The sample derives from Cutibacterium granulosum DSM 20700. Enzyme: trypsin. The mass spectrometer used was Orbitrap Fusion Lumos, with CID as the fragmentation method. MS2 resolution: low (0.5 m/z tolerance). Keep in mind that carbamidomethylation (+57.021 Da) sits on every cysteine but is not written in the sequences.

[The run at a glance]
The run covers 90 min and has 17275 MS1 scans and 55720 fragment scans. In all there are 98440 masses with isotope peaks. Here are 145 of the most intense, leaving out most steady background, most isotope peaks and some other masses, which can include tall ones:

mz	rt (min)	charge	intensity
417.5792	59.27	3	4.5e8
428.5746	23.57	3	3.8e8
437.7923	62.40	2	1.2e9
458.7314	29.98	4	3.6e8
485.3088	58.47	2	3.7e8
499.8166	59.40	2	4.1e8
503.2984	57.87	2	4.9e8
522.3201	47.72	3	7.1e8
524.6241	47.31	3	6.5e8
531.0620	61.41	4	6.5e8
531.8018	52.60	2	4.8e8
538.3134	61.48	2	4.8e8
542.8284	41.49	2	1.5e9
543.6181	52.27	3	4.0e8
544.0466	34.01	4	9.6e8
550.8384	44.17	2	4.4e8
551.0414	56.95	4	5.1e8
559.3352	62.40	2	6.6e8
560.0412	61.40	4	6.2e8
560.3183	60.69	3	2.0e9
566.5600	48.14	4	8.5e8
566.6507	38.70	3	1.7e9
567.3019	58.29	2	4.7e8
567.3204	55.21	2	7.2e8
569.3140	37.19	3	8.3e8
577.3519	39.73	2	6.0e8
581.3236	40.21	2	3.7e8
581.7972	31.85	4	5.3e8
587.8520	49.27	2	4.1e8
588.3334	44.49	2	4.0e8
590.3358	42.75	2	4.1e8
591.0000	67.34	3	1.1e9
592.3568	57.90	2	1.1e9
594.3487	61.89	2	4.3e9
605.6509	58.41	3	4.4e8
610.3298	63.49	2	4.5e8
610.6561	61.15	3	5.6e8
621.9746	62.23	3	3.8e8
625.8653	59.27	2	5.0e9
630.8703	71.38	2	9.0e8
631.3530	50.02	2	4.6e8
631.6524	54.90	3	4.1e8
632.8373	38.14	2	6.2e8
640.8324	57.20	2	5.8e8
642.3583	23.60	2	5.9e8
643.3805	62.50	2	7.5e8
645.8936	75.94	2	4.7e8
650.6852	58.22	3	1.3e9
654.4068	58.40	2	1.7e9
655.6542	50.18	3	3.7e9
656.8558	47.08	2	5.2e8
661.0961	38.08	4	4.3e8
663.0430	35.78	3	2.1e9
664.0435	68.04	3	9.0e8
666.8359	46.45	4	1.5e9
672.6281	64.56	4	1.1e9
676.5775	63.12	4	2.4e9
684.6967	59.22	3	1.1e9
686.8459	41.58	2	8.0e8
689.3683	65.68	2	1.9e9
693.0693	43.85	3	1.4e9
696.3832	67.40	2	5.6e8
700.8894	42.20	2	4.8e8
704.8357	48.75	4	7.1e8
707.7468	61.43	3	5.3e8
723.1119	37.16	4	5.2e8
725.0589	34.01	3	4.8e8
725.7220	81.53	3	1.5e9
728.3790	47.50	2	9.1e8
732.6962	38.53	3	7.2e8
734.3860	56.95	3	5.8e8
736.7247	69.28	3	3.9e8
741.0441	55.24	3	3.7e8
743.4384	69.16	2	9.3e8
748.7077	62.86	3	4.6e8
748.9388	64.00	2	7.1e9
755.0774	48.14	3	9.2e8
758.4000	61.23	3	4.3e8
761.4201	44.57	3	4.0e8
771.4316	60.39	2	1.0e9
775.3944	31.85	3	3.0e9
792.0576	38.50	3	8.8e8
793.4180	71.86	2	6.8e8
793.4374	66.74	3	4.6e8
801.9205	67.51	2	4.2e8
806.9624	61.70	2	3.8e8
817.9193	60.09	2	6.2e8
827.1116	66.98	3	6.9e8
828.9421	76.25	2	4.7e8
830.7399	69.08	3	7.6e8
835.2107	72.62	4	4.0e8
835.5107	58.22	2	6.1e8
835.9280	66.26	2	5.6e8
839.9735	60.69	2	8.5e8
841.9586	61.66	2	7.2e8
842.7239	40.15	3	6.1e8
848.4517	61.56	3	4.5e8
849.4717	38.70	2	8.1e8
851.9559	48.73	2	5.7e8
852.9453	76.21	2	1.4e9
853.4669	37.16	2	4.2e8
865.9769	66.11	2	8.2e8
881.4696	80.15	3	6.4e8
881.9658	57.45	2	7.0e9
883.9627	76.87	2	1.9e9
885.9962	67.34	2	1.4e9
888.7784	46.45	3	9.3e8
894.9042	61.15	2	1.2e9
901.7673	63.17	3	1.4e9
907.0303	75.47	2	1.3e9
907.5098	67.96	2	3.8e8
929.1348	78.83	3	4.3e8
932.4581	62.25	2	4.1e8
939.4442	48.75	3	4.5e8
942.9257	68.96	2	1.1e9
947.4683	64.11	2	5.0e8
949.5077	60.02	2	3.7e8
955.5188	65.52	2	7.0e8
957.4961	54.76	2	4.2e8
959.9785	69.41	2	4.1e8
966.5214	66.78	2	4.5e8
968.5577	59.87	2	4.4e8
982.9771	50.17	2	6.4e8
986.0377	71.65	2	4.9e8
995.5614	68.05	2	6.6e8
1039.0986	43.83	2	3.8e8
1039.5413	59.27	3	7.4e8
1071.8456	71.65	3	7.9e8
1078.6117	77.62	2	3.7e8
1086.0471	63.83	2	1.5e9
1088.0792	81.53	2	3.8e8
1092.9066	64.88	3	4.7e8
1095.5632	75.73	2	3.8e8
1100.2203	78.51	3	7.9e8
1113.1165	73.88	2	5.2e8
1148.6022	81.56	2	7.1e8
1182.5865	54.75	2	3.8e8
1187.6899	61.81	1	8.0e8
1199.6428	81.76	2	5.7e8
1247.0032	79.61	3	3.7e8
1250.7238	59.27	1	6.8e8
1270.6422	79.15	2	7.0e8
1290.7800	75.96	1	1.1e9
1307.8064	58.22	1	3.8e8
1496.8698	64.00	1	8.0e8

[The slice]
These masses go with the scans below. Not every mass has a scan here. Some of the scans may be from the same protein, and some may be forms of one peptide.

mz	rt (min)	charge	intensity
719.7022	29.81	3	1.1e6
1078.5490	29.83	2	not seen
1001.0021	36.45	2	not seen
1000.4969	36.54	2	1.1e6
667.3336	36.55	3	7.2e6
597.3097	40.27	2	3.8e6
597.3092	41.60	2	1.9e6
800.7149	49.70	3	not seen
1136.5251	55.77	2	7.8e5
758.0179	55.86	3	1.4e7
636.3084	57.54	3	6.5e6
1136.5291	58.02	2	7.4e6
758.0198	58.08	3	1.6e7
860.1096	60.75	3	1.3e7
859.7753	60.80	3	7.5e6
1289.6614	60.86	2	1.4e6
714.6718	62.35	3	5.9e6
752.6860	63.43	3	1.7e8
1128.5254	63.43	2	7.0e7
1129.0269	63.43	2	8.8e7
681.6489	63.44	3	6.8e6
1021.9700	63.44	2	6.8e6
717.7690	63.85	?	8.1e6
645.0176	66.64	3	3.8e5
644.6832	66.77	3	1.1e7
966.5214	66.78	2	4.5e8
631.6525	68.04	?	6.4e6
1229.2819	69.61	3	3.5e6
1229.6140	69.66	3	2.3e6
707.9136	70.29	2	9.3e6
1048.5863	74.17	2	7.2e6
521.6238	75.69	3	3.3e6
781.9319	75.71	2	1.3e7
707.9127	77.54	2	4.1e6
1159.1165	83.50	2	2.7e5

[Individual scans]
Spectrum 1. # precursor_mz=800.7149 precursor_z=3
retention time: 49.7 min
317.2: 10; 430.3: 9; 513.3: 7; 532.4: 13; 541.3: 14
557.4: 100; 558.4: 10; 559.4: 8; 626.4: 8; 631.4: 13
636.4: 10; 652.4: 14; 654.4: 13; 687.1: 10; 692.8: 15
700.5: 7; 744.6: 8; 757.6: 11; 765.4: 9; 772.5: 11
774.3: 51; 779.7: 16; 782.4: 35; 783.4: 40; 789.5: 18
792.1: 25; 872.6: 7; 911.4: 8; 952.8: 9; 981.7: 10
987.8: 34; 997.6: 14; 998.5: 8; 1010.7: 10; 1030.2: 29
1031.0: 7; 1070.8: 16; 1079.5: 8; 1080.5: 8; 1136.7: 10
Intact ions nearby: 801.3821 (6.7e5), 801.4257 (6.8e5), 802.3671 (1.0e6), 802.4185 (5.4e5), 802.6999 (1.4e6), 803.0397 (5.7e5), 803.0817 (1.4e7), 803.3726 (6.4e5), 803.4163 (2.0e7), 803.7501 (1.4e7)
Proposed peptides:
1. KNVPEWFEGGQMPLHM(+15.99)QMPK (50%)
2. KNVPEWFEGGQMPLHMQM(+15.99)PK (30%)
3. KNVPEWFEGGQM(+15.99)PLHMQMPK (5%)
Too few site-determining ions to place the modification firmly.
Source protein: Large ribosomal subunit protein uL15 (rplO, U1GDN6)
Ions assigned, assuming the first:
y17^3+	687.1
y16^2+	981.7
y8	997.6
y8 isotope	998.5
y17^2+	1030.2
y19^2+	1136.7

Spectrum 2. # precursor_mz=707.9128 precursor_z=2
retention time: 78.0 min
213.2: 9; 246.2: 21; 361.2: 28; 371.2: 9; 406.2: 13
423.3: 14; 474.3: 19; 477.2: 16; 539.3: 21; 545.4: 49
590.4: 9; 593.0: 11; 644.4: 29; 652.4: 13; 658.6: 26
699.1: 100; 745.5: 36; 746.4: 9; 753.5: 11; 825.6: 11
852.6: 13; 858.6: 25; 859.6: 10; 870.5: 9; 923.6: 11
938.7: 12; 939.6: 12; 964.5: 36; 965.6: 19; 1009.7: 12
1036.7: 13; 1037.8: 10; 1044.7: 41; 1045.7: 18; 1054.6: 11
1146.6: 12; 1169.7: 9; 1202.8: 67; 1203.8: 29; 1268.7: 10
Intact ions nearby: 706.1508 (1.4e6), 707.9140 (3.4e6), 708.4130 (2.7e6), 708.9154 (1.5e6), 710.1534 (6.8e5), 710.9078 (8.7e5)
Proposed peptides:
1. VLGTGELTVALDVK (99%)
Source protein: Large ribosomal subunit protein uL15 (rplO, U1GDN6)
Ions assigned:
b2	213.2
y2	246.2
y3	361.2
b4	371.2
y4	474.3
b6-H2O	539.3
y5	545.4
y12-H2O^2+	593.0
y6	644.4
b7-H2O	652.4
y13^2+	658.6
parent-H2O^2+	699.1
y7	745.5
y7 isotope	746.4
b8-H2O	753.5
b9-H2O	852.6
y8	858.6
y8 isotope	859.6
b9	870.5
b10-H2O	923.6
b11-H2O	1036.7
b11-H2O isotope	1037.8
y10	1044.7
y10 isotope	1045.7
b11	1054.6
b12	1169.7
y12	1202.8
y12 isotope	1203.8
b13	1268.7

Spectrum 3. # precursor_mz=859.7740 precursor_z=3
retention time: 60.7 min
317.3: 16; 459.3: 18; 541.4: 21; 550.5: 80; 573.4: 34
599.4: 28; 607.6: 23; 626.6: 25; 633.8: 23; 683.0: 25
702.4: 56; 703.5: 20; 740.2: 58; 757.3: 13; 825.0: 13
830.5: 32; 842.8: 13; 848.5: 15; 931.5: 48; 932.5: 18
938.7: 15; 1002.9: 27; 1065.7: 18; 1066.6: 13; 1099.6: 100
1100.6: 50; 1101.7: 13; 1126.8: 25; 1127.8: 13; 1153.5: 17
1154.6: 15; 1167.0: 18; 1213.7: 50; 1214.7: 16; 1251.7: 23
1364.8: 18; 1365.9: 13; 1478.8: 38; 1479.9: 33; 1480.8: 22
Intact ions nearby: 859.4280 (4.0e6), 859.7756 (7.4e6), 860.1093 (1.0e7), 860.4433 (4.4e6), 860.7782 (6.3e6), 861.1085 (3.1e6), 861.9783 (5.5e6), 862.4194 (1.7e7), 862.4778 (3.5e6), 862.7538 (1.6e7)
Proposed peptides:
1. LLVPAMHTAMWLNPATQENAAAAR (99%)
Source protein: Coenzyme A biosynthesis bifunctional protein CoaBC (coaBC, A0A9X5LV05)
Ions assigned:
y3	317.3
y5	459.3
y11^2+	550.5
y6	573.4
y12^2+	607.6
b11^2+	626.6
b12^2+	683.0
y7	702.4
y7 isotope	703.5
b13^2+	740.2
y14^2+	757.3
y8	830.5
y9	931.5
y9 isotope	932.5
b17^2+	938.7
b18^2+	1002.9
b10	1065.7
b10 isotope	1066.6
y11	1099.6
y11 isotope	1100.6
y21^2+	1126.8
b22^2+	1167.0
y12	1213.7
y12 isotope	1214.7
b11	1251.7
b12	1364.8
b12 isotope	1365.9
b13	1478.8
b13 isotope	1479.9

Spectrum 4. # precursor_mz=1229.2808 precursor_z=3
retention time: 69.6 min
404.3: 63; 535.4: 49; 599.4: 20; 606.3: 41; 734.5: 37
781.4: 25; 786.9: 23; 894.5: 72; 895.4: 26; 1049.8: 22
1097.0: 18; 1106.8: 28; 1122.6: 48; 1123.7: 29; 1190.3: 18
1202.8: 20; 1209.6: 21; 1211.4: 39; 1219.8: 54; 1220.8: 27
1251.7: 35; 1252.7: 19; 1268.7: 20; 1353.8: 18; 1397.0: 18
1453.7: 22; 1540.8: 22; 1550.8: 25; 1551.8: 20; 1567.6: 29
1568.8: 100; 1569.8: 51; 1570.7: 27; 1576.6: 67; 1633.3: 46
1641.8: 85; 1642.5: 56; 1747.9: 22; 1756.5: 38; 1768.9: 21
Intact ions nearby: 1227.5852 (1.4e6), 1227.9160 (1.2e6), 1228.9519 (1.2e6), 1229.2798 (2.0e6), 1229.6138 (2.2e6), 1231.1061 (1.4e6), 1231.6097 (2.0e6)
Proposed peptides:
1. VTVVAAHTQAQLPSSVEVVTVDTTEDLCQAMTQR at M+1 (50%)
2. VTVVAAHTQ(+0.98)AQLPSSVEVVTVDTTEDLCQAMTQR (20%)
3. VTVVAAHTQAQ(+0.98)LPSSVEVVTVDTTEDLCQAMTQR (20%)
The extra dalton could be deamidation or an isotope peak.
Source protein: Coenzyme A biosynthesis bifunctional protein CoaBC (coaBC, A0A9X5LV05)
Ions assigned, assuming the first:
y3	404.3
y4	535.4
y5	606.3
y6	734.5
y7	894.5
y7 isotope	895.4
b11	1106.8
y9	1122.6
y9 isotope	1123.7
b12-NH3	1202.8
b12	1219.8
b12 isotope	1220.8
y10	1251.7
y10 isotope	1252.7
y12	1453.7
y13-H2O	1550.8
y13-H2O isotope	1551.8
y13	1568.8
y13 isotope	1569.8
b31^2+	1641.8
y15	1768.9

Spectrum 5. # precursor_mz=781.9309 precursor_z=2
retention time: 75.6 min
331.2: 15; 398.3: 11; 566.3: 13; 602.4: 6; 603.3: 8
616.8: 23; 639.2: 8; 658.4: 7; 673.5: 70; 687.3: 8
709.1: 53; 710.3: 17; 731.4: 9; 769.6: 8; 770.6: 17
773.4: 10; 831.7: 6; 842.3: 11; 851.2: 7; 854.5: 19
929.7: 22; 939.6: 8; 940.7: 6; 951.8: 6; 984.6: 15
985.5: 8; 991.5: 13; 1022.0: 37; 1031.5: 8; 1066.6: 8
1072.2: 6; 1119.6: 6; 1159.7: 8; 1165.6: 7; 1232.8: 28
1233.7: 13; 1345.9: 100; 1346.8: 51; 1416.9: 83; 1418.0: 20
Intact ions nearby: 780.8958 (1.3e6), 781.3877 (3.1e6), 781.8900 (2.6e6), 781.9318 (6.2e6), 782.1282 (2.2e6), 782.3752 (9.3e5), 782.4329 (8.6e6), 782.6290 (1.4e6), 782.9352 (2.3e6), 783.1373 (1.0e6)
Proposed peptides:
1. AAAAIVDEIHQLLAQ (99%)
Source protein: Coenzyme A biosynthesis bifunctional protein CoaBC (coaBC, A0A9X5LV05)
Ions assigned:
y3	331.2
b5	398.3
b12^2+	616.8
b13^2+	673.5
b14^2+ or y6	709.1
b9	854.5
y8	951.8
b10	991.5
y9	1066.6
b11	1119.6
y10	1165.6
b12	1232.8
b12 isotope	1233.7
b13	1345.9
b13 isotope	1346.8
b14	1416.9
b14 isotope	1418.0

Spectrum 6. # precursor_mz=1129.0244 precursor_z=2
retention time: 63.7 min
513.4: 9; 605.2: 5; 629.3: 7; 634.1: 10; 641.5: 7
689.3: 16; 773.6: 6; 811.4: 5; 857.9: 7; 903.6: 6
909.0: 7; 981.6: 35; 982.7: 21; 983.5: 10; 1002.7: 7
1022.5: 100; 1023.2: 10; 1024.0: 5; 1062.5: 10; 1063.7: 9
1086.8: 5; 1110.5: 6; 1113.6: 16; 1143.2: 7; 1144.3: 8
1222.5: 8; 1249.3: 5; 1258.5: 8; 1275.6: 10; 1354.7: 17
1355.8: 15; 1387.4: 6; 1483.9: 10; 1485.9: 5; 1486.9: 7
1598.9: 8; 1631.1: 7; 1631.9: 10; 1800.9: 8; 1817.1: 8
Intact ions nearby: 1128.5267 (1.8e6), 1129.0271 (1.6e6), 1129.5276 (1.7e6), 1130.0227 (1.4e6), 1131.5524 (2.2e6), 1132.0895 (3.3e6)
Proposed peptides:
1. NVPEWFEGGQMPLHMQMPK at M+1 (60%)
2. NVPEWFEGGQMPLHMQ(+0.98)MPK (30%)
The extra dalton could be deamidation or an isotope peak.
Source protein: Large ribosomal subunit protein uL15 (rplO, U1GDN6)
Ions assigned, assuming the first:
y5	634.1
b6	773.6
y15^2+	909.0
y8	981.6
y8 isotope	982.7
y18-H2O^2+	1062.5
b10	1144.3
y10-H2O	1222.5
b11-NH3	1258.5
b11	1275.6
y12	1354.7
y12 isotope	1355.8
y13	1483.9
b13	1485.9
y15	1817.1

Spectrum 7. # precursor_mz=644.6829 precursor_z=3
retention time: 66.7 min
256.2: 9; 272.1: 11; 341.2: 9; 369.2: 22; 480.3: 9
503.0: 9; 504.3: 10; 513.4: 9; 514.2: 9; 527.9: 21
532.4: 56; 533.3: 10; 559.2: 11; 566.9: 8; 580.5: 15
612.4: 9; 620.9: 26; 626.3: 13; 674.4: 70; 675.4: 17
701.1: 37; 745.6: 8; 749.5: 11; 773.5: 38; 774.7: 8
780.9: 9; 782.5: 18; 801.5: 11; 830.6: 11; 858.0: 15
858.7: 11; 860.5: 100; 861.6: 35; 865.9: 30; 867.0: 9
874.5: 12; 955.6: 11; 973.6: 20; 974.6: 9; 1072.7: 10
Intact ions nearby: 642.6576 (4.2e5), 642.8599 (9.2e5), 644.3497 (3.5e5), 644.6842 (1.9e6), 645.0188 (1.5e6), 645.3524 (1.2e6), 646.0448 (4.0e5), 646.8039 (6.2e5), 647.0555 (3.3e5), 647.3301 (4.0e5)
Proposed peptides:
1. LAALYPEGGTVSVDDLIAK (99%)
Source protein: Large ribosomal subunit protein uL15 (rplO, U1GDN6)
Ions assigned:
b3	256.2
b4	369.2
y9^2+	480.3
b11-H2O^2+	527.9
b5	532.4
b5 isotope	533.3
y5 or y11^2+	559.2
b12^2+	580.5
b13-H2O^2+	620.9
y6	674.4
y6 isotope	675.4
y14^2+	701.1
y7	773.5
y7 isotope	774.7
y15^2+	782.5
b16^2+	801.5
b17^2+	858.0
y8	860.5
y8 isotope	861.6
y17^2+	874.5
b10	973.6
b10 isotope	974.6
b11	1072.7

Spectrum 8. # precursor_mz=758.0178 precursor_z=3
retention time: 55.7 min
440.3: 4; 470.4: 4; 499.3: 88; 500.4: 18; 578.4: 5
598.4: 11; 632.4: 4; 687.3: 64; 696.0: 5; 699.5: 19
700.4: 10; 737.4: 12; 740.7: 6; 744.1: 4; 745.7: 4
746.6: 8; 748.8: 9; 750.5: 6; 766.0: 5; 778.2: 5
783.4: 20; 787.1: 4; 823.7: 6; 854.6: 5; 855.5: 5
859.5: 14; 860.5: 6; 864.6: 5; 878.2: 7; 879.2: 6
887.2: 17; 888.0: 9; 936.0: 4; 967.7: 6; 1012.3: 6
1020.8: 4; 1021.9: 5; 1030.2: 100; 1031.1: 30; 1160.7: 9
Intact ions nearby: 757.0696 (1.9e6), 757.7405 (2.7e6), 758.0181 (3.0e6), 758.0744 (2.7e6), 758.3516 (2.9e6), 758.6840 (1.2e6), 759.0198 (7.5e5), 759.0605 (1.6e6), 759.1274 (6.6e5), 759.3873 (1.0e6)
Proposed peptides:
1. NVPEWFEGGQMPLHM(+15.99)QMPK (45%)
2. NVPEWFEGGQMPLHMQM(+15.99)PK (40%)
Too few site-determining ions to place the modification firmly.
Source protein: Large ribosomal subunit protein uL15 (rplO, U1GDN6)
Ions assigned, assuming the first:
b4	440.3
y8^2+	499.3
a5	598.4
y5-H2O	632.4
b12^2+ or y17^3+	687.3
y13^2+	750.5
y17^2+	1030.2

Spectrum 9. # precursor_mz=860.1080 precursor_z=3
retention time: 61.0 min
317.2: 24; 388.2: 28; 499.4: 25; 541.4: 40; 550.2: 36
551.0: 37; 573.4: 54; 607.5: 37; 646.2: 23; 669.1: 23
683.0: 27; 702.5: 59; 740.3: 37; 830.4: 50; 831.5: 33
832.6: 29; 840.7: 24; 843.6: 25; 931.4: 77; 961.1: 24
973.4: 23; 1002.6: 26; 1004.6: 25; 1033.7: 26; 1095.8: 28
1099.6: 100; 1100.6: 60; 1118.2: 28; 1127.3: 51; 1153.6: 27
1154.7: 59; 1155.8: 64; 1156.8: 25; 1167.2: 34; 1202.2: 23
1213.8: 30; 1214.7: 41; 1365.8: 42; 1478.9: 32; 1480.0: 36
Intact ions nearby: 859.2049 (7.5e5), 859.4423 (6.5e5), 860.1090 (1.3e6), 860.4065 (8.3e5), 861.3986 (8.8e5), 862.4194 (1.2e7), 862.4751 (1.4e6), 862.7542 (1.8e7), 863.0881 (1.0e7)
Relative to scan 3, this peptide measures about 1.00 Da heavier. Shared peaks include scan 3's b13^2+, b22^2+, y3, y6, y7, y8, y9 and y11.
Proposed peptides:
1. LLVPAMHTAMWLN(+0.98)PATQENAAAAR (75%)
2. LLVPAMHTAMWLNPATQENAAAAR at M+1 (10%)
The extra dalton could be deamidation or an isotope peak.
Source protein: Coenzyme A biosynthesis bifunctional protein CoaBC (coaBC, A0A9X5LV05)
Ions assigned, assuming the first:
y3	317.2
y4	388.2
y6	573.4
b12^2+	683.0
y7	702.5
b13^2+	740.3
y8	830.4
y8 isotope	831.5
y9	931.4
y10	1002.6
y11	1099.6
y11 isotope	1100.6
y21-H2O^2+	1118.2
y21^2+	1127.3
b22^2+	1167.2
y12	1214.7
b13	1480.0

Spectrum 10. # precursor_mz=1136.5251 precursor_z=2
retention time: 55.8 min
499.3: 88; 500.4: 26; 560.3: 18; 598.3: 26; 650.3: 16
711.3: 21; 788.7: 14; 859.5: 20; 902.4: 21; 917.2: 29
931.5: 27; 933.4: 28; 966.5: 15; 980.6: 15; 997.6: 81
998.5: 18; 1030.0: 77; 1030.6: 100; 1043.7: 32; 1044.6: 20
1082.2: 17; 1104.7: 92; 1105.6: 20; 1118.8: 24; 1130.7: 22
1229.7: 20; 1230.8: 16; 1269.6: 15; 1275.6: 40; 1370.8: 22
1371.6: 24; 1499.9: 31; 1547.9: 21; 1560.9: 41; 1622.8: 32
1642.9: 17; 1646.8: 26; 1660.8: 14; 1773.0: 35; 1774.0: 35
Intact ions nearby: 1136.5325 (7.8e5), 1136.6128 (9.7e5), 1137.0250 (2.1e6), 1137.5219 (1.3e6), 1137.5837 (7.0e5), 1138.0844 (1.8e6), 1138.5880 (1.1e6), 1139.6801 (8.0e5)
Proposed peptides:
1. NVPEWFEGGQMPLHMQM(+15.99)PK (60%)
2. NVPEWFEGGQMPLHM(+15.99)QMPK (30%)
Too few site-determining ions to place the modification firmly.
Source protein: Large ribosomal subunit protein uL15 (rplO, U1GDN6)
Ions assigned, assuming the first:
a5	598.3
y5	650.3
b7	902.4
y15^2+	917.2
a8	931.5
y8-NH3	980.6
y8	997.6
y17^2+	1030.0
b11	1275.6
y12	1370.8
y13	1499.9
b14	1622.8
y14	1646.8

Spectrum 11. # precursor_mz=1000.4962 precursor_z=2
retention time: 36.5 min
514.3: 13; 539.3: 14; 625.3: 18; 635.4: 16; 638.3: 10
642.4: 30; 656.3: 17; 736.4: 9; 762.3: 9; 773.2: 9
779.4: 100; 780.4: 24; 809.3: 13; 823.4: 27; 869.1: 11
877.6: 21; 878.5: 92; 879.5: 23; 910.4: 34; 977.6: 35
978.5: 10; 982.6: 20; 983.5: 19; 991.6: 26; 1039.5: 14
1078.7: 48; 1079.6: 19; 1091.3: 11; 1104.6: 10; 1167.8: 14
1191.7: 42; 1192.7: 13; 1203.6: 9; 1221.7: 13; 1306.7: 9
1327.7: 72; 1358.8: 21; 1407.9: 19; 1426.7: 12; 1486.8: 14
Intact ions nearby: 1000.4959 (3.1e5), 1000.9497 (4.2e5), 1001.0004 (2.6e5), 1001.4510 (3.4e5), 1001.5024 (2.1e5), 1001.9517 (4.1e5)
Proposed peptides:
1. VFGSSDTDITVVHQQGPGR (99%)
Source protein: Coenzyme A biosynthesis bifunctional protein CoaBC (coaBC, A0A9X5LV05)
Ions assigned:
y5	514.3
y6-NH3	625.3
y6	642.4
y7	779.4
y7 isotope	780.4
b8	809.3
y17^2+	877.6
y8	878.5
y8 isotope	879.5
y9	977.6
y9 isotope	978.5
parent-H2O^2+	991.6
y10	1078.7
y10 isotope	1079.6
b11-H2O	1104.6
y11	1191.7
y11 isotope	1192.7
b12-H2O	1203.6
b12	1221.7
y12	1306.7
b13	1358.8
y13	1407.9
b14	1486.8

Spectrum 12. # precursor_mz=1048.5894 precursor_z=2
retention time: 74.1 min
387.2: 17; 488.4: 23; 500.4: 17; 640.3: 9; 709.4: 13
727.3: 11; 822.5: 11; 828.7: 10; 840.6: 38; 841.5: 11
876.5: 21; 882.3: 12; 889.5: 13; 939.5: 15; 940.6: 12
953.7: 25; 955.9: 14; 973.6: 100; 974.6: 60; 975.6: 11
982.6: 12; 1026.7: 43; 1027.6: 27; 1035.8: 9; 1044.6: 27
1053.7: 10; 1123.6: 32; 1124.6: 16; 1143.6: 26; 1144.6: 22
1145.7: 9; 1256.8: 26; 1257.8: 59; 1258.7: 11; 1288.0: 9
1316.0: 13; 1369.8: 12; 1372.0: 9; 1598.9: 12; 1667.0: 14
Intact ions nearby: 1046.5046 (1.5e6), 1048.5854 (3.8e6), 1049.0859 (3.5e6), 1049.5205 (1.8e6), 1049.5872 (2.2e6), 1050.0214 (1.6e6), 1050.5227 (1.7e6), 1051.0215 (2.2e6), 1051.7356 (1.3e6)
Proposed peptides:
1. LGEQADLILVAPTTADLLSR (90%)
Source protein: Coenzyme A biosynthesis bifunctional protein CoaBC (coaBC, A0A9X5LV05)
Ions assigned:
y4	488.4
b7-H2O	709.4
b7	727.3
b8-H2O	822.5
b8	840.6
b8 isotope	841.5
y8	876.5
b9	953.7
y9	973.6
y9 isotope	974.6
y10	1044.6
b11	1123.6
b11 isotope	1124.6
y11	1143.6
y11 isotope	1144.6
y12	1256.8
y13	1369.8

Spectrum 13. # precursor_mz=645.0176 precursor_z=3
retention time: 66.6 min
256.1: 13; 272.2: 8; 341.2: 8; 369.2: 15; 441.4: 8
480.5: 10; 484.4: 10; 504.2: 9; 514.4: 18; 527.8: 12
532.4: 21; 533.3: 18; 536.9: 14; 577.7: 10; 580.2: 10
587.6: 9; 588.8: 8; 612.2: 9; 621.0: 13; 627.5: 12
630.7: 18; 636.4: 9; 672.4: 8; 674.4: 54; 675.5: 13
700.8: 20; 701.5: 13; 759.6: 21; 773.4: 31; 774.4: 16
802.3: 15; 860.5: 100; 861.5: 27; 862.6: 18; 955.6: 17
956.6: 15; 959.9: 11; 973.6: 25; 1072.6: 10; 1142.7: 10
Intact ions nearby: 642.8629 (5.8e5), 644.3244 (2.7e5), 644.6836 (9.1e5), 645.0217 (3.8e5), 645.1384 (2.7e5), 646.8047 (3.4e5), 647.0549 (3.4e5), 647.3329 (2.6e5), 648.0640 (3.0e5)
Proposed peptides:
1. LAALYPEGGTVSVDDLIAK at M+1 (90%)
Source protein: Large ribosomal subunit protein uL15 (rplO, U1GDN6)
Ions assigned:
b3	256.1
b4	369.2
y9^2+	480.5
b5-H2O	514.4
b11-H2O^2+	527.8
b5	532.4
b11^2+	536.9
b12^2+	580.2
b13-H2O^2+	621.0
y6	674.4
y6 isotope	675.5
y14^2+	700.8
y7	773.4
y7 isotope	774.4
y8	860.5
y8 isotope	861.5
b10	973.6
b11	1072.6

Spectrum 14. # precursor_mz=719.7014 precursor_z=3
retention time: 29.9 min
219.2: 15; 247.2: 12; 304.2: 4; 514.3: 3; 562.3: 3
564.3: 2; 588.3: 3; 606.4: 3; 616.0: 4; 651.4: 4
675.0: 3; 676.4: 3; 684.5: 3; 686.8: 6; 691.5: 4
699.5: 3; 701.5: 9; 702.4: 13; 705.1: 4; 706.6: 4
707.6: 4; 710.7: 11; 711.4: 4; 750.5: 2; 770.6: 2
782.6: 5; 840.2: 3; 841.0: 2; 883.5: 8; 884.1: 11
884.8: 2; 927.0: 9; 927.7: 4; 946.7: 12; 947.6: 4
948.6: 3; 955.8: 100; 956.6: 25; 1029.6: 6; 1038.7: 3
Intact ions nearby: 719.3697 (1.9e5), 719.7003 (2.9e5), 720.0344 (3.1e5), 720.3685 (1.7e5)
Proposed peptides:
1. VFGSSDTDITVVHQQGPGRR at M+1 (80%)
Source protein: Coenzyme A biosynthesis bifunctional protein CoaBC (coaBC, A0A9X5LV05), if the peptide is right
Ions assigned:
a2	219.2
b2	247.2
b3	304.2
b7-H2O	676.4
y14^2+	782.6
y15^2+	840.2
y16^2+	883.5
y17^2+	927.0
y18-H2O^2+	946.7
y18^2+	955.8

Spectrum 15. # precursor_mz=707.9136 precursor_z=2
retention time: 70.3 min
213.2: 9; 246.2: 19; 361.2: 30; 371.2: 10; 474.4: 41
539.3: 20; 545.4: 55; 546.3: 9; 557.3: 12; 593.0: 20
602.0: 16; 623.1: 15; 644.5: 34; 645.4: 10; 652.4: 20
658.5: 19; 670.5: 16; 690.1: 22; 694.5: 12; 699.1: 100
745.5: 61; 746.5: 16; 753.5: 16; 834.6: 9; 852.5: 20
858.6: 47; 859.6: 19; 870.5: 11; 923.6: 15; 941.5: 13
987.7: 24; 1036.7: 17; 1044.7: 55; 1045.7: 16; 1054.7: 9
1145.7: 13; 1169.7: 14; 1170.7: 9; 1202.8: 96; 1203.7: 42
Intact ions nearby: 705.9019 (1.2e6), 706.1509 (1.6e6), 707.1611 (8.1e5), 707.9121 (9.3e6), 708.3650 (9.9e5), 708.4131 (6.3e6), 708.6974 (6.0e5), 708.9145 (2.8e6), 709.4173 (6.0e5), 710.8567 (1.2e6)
Same precursor as scan 2, but 8 min earlier. Recurring here: that scan's y4, y5, y6, y7, y8, y10, y12 and y13^2+.
Proposed peptides:
1. VLGTGELTVALDVK (99%)
Source protein: Large ribosomal subunit protein uL15 (rplO, U1GDN6)
Ions assigned:
b2	213.2
y2	246.2
y3	361.2
b4	371.2
y4	474.4
b6-H2O	539.3
y5	545.4
y5 isotope	546.3
b6	557.3
y12-H2O^2+	593.0
y12^2+	602.0
y6	644.5
y6 isotope	645.4
b7-H2O	652.4
y13^2+	658.5
b7	670.5
parent-H2O^2+	699.1
y7	745.5
y7 isotope	746.5
b8-H2O	753.5
b9-H2O	852.5
y8	858.6
y8 isotope	859.6
b9	870.5
b10-H2O	923.6
b10	941.5
y9	987.7
b11-H2O	1036.7
y10	1044.7
y10 isotope	1045.7
b11	1054.7
y11	1145.7
b12	1169.7
b12 isotope	1170.7
y12	1202.8
y12 isotope	1203.7

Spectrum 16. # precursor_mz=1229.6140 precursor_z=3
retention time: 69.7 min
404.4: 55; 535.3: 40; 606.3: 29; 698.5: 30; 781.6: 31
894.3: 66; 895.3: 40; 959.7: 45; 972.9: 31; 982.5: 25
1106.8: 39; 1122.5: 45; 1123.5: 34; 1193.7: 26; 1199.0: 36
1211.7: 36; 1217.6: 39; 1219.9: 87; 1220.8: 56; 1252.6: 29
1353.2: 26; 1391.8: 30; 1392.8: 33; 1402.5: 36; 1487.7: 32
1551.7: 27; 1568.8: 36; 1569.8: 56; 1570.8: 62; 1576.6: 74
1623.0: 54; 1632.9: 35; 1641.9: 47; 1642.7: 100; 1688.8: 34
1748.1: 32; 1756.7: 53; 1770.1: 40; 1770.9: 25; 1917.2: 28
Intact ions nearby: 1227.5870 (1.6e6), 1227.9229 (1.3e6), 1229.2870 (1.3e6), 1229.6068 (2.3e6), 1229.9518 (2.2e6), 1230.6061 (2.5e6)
Proposed peptides:
1. VTVVAAHTQAQLPSSVEVVTVDTTEDLCQ(+0.98)AMTQR at M+1 (85%)
Source protein: Coenzyme A biosynthesis bifunctional protein CoaBC (coaBC, A0A9X5LV05)
Ions assigned:
y3	404.4
y4	535.3
y5	606.3
b11	1106.8
b24^2+	1217.6
b12	1219.9
b12 isotope	1220.8
y10	1252.6
y13-H2O	1551.7
y13	1569.8
y13 isotope	1570.8
b30^2+	1576.6
b31-H2O^2+	1632.9
b31^2+	1641.9
b33^2+	1756.7
y15	1770.1
y15 isotope	1770.9
b19	1917.2

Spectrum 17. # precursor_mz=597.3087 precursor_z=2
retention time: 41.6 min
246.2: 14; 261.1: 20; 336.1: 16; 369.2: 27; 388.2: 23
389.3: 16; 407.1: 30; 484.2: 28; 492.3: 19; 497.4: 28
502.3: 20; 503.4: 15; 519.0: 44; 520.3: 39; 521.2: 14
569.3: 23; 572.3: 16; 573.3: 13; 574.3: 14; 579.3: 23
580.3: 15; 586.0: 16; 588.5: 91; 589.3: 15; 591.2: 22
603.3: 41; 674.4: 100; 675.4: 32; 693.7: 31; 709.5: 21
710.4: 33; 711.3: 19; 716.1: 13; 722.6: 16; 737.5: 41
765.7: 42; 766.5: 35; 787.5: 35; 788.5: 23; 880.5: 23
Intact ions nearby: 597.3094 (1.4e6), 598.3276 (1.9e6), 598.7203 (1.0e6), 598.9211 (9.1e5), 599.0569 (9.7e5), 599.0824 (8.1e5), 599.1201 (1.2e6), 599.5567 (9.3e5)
Proposed peptides:
1. MGFAIATNAAAR (99%)
Source protein: Coenzyme A biosynthesis bifunctional protein CoaBC (coaBC, A0A9X5LV05)
Ions assigned:
y2	246.2
b3	336.1
y4	388.2
b4	407.1
y5-H2O	484.2
a5	492.3
y5 or b5-H2O	502.3
b5	520.3
b5 isotope	521.2
parent-H2O^2+	588.5
b6	591.2
y6	603.3
y7	674.4
y7 isotope	675.4
y8	787.5

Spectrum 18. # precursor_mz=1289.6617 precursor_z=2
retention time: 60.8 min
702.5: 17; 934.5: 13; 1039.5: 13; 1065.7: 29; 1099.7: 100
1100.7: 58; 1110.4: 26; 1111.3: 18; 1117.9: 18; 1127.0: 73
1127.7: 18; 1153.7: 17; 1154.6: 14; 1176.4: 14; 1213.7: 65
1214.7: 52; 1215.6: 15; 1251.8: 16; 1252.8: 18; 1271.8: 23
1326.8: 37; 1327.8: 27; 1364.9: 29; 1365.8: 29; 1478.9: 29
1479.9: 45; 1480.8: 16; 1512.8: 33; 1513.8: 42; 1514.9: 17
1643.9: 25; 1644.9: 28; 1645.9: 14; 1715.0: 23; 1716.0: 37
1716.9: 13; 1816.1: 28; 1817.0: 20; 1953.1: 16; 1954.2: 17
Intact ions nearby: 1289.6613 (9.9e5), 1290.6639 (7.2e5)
Proposed peptides:
1. LLVPAMHTAMWLNPATQENAAAAR at M+1 (70%)
2. LLVPAMHTAMWLN(+0.98)PATQENAAAAR (15%)
The extra dalton could be deamidation or an isotope peak.
Source protein: Coenzyme A biosynthesis bifunctional protein CoaBC (coaBC, A0A9X5LV05)
Ions assigned, assuming the first:
y7	702.5
b10	1065.7
y11	1099.7
y11 isotope	1100.7
y21^2+	1127.0
y22^2+	1176.4
y12	1213.7
y12 isotope	1214.7
b11	1251.8
y13	1326.8
y13 isotope	1327.8
b12	1364.9
b12 isotope	1365.8
b13	1478.9
y14	1512.8
y15	1643.9
y15 isotope	1644.9
y16	1715.0
y17	1816.1
y17 isotope	1817.0
y18	1953.1
y18 isotope	1954.2

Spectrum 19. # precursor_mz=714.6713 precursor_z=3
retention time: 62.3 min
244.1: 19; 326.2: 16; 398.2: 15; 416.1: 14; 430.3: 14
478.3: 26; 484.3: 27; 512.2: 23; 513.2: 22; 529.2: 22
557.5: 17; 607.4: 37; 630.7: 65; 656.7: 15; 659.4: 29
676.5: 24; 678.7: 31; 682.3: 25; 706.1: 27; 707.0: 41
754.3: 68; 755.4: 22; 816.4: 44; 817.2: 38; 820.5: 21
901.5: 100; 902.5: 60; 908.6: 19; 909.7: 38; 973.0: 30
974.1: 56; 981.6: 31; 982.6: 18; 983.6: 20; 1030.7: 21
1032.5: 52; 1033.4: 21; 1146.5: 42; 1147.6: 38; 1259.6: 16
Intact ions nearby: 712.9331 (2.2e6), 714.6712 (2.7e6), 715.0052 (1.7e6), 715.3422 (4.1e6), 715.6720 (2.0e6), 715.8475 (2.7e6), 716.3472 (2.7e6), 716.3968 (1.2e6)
Proposed peptides:
1. VPEWFEGGQMPLHMQMPK (99%)
Source protein: Large ribosomal subunit protein uL15 (rplO, U1GDN6)
Ions assigned:
y2	244.1
b3	326.2
a4	484.3
b4	512.2
b5	659.4
y14^2+	816.4
b14^2+	820.5
y8	981.6
y8 isotope	982.6
b9	1030.7

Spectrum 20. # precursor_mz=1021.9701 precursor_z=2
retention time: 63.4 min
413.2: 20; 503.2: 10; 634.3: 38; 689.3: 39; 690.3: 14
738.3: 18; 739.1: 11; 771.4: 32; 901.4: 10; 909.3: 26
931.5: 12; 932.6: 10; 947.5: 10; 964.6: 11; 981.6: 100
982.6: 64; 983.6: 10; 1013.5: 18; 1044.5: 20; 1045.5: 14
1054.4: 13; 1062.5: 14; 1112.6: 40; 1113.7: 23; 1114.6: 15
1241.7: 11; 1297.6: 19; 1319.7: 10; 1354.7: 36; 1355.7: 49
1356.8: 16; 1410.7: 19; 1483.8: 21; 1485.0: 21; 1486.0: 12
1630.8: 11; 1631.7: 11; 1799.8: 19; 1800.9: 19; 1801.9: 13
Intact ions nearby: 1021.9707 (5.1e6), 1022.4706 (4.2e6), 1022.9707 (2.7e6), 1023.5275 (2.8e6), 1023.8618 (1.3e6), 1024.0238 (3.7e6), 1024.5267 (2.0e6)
Relative to scan 19, the neutral mass is about 99.07 Da lighter. Shared peaks include that scan's y8. Shifted by that mass: scan 19's b4 to 413.2 (b3 here), b9 to 931.5 (b8 here).
Proposed peptides:
1. PEWFEGGQMPLHMQMPK (99%)
Source protein: Large ribosomal subunit protein uL15 (rplO, U1GDN6)
Ions assigned:
b3	413.2
y4	503.2
y5	634.3
b5	689.3
b5 isotope	690.3
y6	771.4
y15^2+	909.3
b8	931.5
y16-H2O^2+ or y8-NH3	964.6
y8	981.6
y8 isotope	982.6
b9-H2O	1044.5
b9	1062.5
y9	1112.6
y9 isotope	1113.7
y11	1297.6
y12	1354.7
y13	1483.8
y14	1630.8
y14 isotope	1631.7
b15	1799.8
b15 isotope	1800.9

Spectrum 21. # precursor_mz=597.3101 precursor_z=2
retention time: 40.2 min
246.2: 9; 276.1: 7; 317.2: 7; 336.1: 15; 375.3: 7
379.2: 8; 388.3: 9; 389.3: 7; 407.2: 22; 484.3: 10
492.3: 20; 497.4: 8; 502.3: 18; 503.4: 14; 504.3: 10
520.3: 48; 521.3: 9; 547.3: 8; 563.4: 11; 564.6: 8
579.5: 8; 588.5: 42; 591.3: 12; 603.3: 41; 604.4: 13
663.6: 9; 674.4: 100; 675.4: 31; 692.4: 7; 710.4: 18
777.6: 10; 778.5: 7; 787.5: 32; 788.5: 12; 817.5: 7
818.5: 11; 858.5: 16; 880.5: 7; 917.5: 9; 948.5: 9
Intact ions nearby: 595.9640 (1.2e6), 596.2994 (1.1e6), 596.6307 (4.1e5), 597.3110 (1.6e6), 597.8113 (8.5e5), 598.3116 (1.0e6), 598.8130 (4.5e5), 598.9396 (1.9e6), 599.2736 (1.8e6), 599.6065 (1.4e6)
Same precursor as scan 17. Shared peaks include that scan's b4, b5, b6, y2, y4, y6, y7 and y8.
Proposed peptides:
1. MGFAIATNAAAR (99%)
Source protein: Coenzyme A biosynthesis bifunctional protein CoaBC (coaBC, A0A9X5LV05)
Ions assigned:
y2	246.2
y3	317.2
b3	336.1
a4	379.2
y4	388.3
b4	407.2
y5-H2O	484.3
a5	492.3
y5 or b5-H2O	502.3
b5	520.3
b5 isotope	521.3
a6	563.4
parent-H2O^2+	588.5
b6	591.3
y6	603.3
y6 isotope	604.4
y7	674.4
y7 isotope	675.4
b7	692.4
y8	787.5
y8 isotope	788.5
y9	858.5
b10	948.5

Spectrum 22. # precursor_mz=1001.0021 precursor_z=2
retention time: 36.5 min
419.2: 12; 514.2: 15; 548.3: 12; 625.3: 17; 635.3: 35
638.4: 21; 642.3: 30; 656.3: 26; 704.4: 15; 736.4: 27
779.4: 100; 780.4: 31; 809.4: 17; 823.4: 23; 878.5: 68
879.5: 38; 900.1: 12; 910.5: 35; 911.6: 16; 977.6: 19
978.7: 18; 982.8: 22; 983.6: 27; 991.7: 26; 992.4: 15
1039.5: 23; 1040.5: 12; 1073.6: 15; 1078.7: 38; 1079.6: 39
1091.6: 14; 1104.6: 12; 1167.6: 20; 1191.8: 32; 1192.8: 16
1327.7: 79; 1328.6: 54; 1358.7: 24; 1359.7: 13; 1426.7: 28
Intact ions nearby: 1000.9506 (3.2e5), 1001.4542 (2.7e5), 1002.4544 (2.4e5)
Proposed peptides:
1. VFGSSDTDITVVHQQGPGR at M+1 (90%)
Source protein: Coenzyme A biosynthesis bifunctional protein CoaBC (coaBC, A0A9X5LV05)
Ions assigned:
y5	514.2
y6-NH3	625.3
y6	642.3
y13^2+	704.4
y7	779.4
y7 isotope	780.4
b8	809.4
y8	878.5
y8 isotope	879.5
y9	977.6
parent-H2O^2+	991.7
y10	1078.7
b11-H2O	1104.6
y11	1191.8
y11 isotope	1192.8
b13	1358.7
b13 isotope	1359.7

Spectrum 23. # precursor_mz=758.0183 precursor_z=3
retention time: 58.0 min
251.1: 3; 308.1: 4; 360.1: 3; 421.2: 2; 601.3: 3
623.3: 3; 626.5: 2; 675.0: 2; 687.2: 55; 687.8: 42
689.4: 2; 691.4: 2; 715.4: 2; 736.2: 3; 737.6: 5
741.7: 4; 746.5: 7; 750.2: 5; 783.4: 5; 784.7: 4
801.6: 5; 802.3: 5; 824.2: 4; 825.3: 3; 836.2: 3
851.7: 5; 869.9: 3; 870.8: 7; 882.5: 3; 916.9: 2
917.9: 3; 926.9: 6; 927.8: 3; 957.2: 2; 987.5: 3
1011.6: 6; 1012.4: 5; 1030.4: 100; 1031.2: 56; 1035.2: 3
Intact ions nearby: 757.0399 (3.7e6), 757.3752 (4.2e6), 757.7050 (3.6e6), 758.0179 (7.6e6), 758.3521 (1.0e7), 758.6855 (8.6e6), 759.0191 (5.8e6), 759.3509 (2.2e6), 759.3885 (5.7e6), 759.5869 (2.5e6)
Proposed peptides:
1. NVPEWFEGGQM(+15.99)PLHMQMPK (20%)
2. NVPEWFEGGQMPLHM(+15.99)QMPK (20%)
3. NVPEWFEGGQMPLHMQM(+15.99)PK (20%)
Too few site-determining ions to place the modification firmly.
Source protein: Large ribosomal subunit protein uL15 (rplO, U1GDN6), if the peptide is right
Ions assigned, assuming the first:
b5	626.5
y17^3+	687.2
y15^2+	916.9
y17^2+	1030.4

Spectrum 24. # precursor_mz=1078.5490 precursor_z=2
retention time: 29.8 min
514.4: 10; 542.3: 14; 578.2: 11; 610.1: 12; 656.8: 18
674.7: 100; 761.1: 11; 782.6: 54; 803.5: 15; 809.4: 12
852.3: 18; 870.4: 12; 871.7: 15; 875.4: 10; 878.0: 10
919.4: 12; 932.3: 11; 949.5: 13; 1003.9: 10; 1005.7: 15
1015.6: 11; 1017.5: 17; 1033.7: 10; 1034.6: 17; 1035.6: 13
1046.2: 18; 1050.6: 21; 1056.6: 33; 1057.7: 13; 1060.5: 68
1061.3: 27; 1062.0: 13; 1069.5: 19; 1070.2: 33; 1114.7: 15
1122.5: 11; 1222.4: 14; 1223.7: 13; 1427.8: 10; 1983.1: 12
Proposed peptides:
1. VFGSSDTDITVVHQQGPGRR (60%)
Source protein: Coenzyme A biosynthesis bifunctional protein CoaBC (coaBC, A0A9X5LV05), if the peptide is right
Ions assigned:
y5	542.3
y12^2+	674.7
y14^2+	782.6
b8	809.4
y9-NH3	1017.5
y9	1034.6
y9 isotope	1035.6
parent-H2O^2+	1069.5
b11	1122.5

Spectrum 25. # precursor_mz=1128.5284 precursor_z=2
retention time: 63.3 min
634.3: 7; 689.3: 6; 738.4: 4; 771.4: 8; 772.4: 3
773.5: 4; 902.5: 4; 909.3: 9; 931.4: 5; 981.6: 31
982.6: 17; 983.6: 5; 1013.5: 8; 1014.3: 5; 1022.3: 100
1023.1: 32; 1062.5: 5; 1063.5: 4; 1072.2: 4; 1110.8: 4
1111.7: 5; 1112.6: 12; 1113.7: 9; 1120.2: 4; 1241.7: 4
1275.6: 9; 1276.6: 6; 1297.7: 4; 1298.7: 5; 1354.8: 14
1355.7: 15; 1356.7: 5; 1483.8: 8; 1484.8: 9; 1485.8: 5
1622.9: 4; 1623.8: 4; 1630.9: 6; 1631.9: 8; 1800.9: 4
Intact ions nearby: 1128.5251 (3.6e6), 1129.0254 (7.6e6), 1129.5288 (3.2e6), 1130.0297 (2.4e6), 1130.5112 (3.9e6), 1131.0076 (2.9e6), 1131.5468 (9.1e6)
Relative to scan 20, this peptide measures about 213.12 Da heavier. The two peak together, so the shorter may have broken off the longer in the ion source. Shared peaks include that scan's y6, y8, y9, y11, y12, y13, y14 and y15^2+. Moved by the same mass: that scan's b5 to 902.5 (b7 here), b9 to 1275.6 (b11 here).
Proposed peptides:
1. NVPEWFEGGQMPLHMQMPK (99%)
Source protein: Large ribosomal subunit protein uL15 (rplO, U1GDN6)
Ions assigned:
y5	634.3
y6	771.4
y6 isotope	772.4
b6	773.5
b7	902.5
y15^2+	909.3
a8	931.4
y8	981.6
y8 isotope	982.6
y17^2+	1022.3
y9	1112.6
y9 isotope	1113.7
b11	1275.6
b11 isotope	1276.6
y11	1297.7
y12	1354.8
b12-NH3	1355.7
b12-NH3 isotope	1356.7
y13	1483.8
y13 isotope	1484.8
b13	1485.8
b14	1622.9
y14	1630.9

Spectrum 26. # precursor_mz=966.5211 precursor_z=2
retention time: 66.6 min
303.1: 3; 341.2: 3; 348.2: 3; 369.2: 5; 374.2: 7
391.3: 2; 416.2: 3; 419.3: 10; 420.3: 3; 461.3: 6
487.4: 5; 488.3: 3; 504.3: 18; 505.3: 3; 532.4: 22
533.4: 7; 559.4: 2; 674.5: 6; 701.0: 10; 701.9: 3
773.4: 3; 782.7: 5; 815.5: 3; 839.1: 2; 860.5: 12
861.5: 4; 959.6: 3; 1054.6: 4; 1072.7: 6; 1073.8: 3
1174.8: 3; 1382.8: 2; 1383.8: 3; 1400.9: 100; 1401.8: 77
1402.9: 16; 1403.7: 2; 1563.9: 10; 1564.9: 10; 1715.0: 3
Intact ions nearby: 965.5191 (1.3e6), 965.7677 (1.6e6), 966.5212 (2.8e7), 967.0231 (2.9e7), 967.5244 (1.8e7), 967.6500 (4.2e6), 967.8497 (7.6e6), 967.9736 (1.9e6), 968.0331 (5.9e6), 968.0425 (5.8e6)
Same neutral mass as scan 7, at another charge and at about the same time. Shared peaks include that scan's b4, b5, b11, y6, y8, y14^2+ and y15^2+.
Proposed peptides:
1. LAALYPEGGTVSVDDLIAK (99%)
Source protein: Large ribosomal subunit protein uL15 (rplO, U1GDN6)
Ions assigned:
a4	341.2
b4	369.2
a5	504.3
b5	532.4
b5 isotope	533.4
y6	674.5
y14^2+	701.0
y15^2+	782.7
b8	815.5
y16^2+	839.1
y8	860.5
y8 isotope	861.5
y9	959.6
b11-H2O	1054.6
b11	1072.7
b11 isotope	1073.8
y12	1174.8
y14-H2O	1382.8
y14-NH3	1383.8
y14	1400.9
y14 isotope	1401.8
y15	1563.9
y15 isotope	1564.9
b17	1715.0

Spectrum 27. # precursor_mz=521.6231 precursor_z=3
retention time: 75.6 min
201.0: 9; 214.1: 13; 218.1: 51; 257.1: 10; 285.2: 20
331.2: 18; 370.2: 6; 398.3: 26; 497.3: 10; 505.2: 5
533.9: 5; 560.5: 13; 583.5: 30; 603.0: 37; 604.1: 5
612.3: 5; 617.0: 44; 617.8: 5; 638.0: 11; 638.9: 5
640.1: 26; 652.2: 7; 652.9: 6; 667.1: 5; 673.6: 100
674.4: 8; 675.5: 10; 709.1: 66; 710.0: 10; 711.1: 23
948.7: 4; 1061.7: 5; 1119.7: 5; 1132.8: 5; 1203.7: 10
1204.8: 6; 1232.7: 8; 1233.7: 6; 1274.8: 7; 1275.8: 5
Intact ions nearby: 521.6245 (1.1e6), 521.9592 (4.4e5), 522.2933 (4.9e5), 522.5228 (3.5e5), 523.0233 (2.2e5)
The same neutral mass as scan 5, at another charge and at about the same time. Recurring here: scan 5's b5, b11, b12, b12^2+, b13^2+ and y3.
Proposed peptides:
1. AAAAIVDEIHQLLAQ (99%)
Source protein: Coenzyme A biosynthesis bifunctional protein CoaBC (coaBC, A0A9X5LV05)
Ions assigned:
y2-NH3	201.0
b3	214.1
y2	218.1
a4	257.1
b4	285.2
y3	331.2
a5	370.2
b5	398.3
b6	497.3
y9^2+	533.9
b11^2+	560.5
y10^2+	583.5
b7	612.3
b12^2+	617.0
y11^2+	640.1
b13^2+	673.6
y12^2+	675.5
b14^2+	709.1
y13^2+	711.1
b11	1119.7
b12	1232.7
b12 isotope	1233.7

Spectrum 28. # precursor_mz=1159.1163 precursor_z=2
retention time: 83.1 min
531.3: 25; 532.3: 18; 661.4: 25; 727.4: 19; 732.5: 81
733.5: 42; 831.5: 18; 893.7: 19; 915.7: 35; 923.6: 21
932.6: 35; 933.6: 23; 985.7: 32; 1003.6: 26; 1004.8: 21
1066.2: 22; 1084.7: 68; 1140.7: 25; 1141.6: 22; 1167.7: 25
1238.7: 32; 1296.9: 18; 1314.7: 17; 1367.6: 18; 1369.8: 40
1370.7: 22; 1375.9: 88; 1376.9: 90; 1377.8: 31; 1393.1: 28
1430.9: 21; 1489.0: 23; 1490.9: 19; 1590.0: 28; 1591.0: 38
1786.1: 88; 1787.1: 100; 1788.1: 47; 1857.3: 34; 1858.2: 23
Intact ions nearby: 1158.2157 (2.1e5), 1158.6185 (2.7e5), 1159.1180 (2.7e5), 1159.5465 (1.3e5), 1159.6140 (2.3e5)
Proposed peptides:
1. SVCIAPVTIGEWATVAAGSVVTK at M+1 (90%)
Source protein: Acetylglucosamine-1-phosphate uridylyltransferase (H641_03647, U1FDF3)
Ions assigned:
b5	531.3
y7	661.4
b7	727.4
y8	732.5
y8 isotope	733.5
y9	831.5
y18^2+	893.7
b9-H2O	923.6
y10	932.6
y10 isotope	933.6
y20^2+	985.7
y11	1003.6
y14	1375.9
y14 isotope	1376.9
y15	1489.0
y16	1590.0
y18	1786.1
y18 isotope	1787.1
y19	1857.3
y19 isotope	1858.2

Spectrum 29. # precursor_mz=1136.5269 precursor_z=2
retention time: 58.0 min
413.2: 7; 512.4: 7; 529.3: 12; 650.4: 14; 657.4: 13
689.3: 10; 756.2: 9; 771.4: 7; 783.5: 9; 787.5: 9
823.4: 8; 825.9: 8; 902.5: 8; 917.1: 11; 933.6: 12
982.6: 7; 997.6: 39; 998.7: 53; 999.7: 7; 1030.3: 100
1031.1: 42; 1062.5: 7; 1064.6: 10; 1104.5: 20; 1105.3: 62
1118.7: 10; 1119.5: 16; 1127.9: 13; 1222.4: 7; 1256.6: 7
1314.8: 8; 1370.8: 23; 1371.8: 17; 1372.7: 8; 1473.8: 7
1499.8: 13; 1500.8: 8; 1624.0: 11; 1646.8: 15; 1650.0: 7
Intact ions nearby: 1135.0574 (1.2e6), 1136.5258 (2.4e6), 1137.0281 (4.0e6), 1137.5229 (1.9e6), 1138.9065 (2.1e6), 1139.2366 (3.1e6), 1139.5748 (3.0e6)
Compared with scan 25, this peptide measures about 16.00 Da heavier. Shared peaks include scan 25's b7. Moved by the same mass: that scan's y5 to 650.4, y6 to 787.5, y8 to 997.6, y12 to 1370.8, y13 to 1499.8.
Proposed peptides:
1. NVPEWFEGGQMPLHMQM(+15.99)PK (65%)
2. NVPEWFEGGQMPLHM(+15.99)QMPK (30%)
Too few site-determining ions to place the modification firmly.
Source protein: Large ribosomal subunit protein uL15 (rplO, U1GDN6)
Ions assigned, assuming the first:
y5	650.4
y11^2+	657.4
y6	787.5
b7	902.5
y15^2+	917.1
y8	997.6
y17^2+	1030.3
parent-H2O^2+	1127.9
y10	1256.6
y12	1370.8
y12 isotope	1371.8
b12	1372.7
y13	1499.8
y13 isotope	1500.8
y14	1646.8

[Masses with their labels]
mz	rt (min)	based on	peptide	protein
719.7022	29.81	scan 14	VFGSSDTDITVVHQQGPGRR at M+1 (uncertain)	coaBC, if the peptide is right
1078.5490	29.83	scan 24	VFGSSDTDITVVHQQGPGRR (uncertain)	coaBC, if the peptide is right
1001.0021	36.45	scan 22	VFGSSDTDITVVHQQGPGR at M+1	coaBC
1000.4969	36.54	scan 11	VFGSSDTDITVVHQQGPGR	coaBC
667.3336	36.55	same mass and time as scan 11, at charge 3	VFGSSDTDITVVHQQGPGR	coaBC
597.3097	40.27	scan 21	MGFAIATNAAAR	coaBC
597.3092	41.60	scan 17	MGFAIATNAAAR	coaBC
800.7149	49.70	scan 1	KNVPEWFEGGQMPLHM(+15.99)QMPK (site uncertain)	rplO
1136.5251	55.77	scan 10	NVPEWFEGGQMPLHMQM(+15.99)PK (site uncertain)	rplO
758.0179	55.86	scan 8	NVPEWFEGGQMPLHM(+15.99)QMPK (site uncertain)	rplO
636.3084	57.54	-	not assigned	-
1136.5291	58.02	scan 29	NVPEWFEGGQMPLHMQM(+15.99)PK (site uncertain)	rplO
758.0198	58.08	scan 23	NVPEWFEGGQM(+15.99)PLHMQMPK (only a guess)	rplO, if the peptide is right
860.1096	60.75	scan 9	LLVPAMHTAMWLN(+0.98)PATQENAAAAR (uncertain)	coaBC
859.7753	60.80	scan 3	LLVPAMHTAMWLNPATQENAAAAR	coaBC
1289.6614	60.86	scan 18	LLVPAMHTAMWLNPATQENAAAAR at M+1 (uncertain)	coaBC
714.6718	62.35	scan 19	VPEWFEGGQMPLHMQMPK	rplO
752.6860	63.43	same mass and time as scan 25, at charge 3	NVPEWFEGGQMPLHMQMPK	rplO
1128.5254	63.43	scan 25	NVPEWFEGGQMPLHMQMPK	rplO
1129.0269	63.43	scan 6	NVPEWFEGGQMPLHMQMPK at M+1 (uncertain)	rplO
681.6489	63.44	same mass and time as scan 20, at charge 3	PEWFEGGQMPLHMQMPK	rplO
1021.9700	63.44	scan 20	PEWFEGGQMPLHMQMPK	rplO
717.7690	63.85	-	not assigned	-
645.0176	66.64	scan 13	LAALYPEGGTVSVDDLIAK at M+1	rplO
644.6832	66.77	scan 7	LAALYPEGGTVSVDDLIAK	rplO
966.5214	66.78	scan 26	LAALYPEGGTVSVDDLIAK	rplO
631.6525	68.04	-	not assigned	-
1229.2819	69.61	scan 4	VTVVAAHTQAQLPSSVEVVTVDTTEDLCQAMTQR at M+1 (uncertain)	coaBC
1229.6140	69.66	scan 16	VTVVAAHTQAQLPSSVEVVTVDTTEDLCQ(+0.98)AMTQR at M+1	coaBC
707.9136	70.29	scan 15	VLGTGELTVALDVK	rplO
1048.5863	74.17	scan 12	LGEQADLILVAPTTADLLSR	coaBC
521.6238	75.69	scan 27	AAAAIVDEIHQLLAQ	coaBC
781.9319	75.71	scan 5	AAAAIVDEIHQLLAQ	coaBC
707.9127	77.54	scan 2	VLGTGELTVALDVK	rplO
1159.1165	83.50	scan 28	SVCIAPVTIGEWATVAAGSVVTK at M+1	Acetylglucosamine-1-phosphate uridylyltransferase (U1FDF3)

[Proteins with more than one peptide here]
- Scans 1, 2, 6, 7, 8, 10, 13, 15, 19, 20, 25, 26 and 29: 6 peptides of Large ribosomal subunit protein uL15 (rplO, U1GDN6). These scans cover residues 43-62, 82-100 and 111-124 of its 146 residues. Scan 23 may belong here too.
- Scans 3, 4, 5, 9, 11, 12, 16, 17, 18, 21, 22 and 27: 6 peptides of Coenzyme A biosynthesis bifunctional protein CoaBC (coaBC, A0A9X5LV05). These scans cover residues 72-91, 113-136, 218-229, 233-266, 368-386 and 395-409 of its 409 residues. Scans 14 and 24 may belong here too.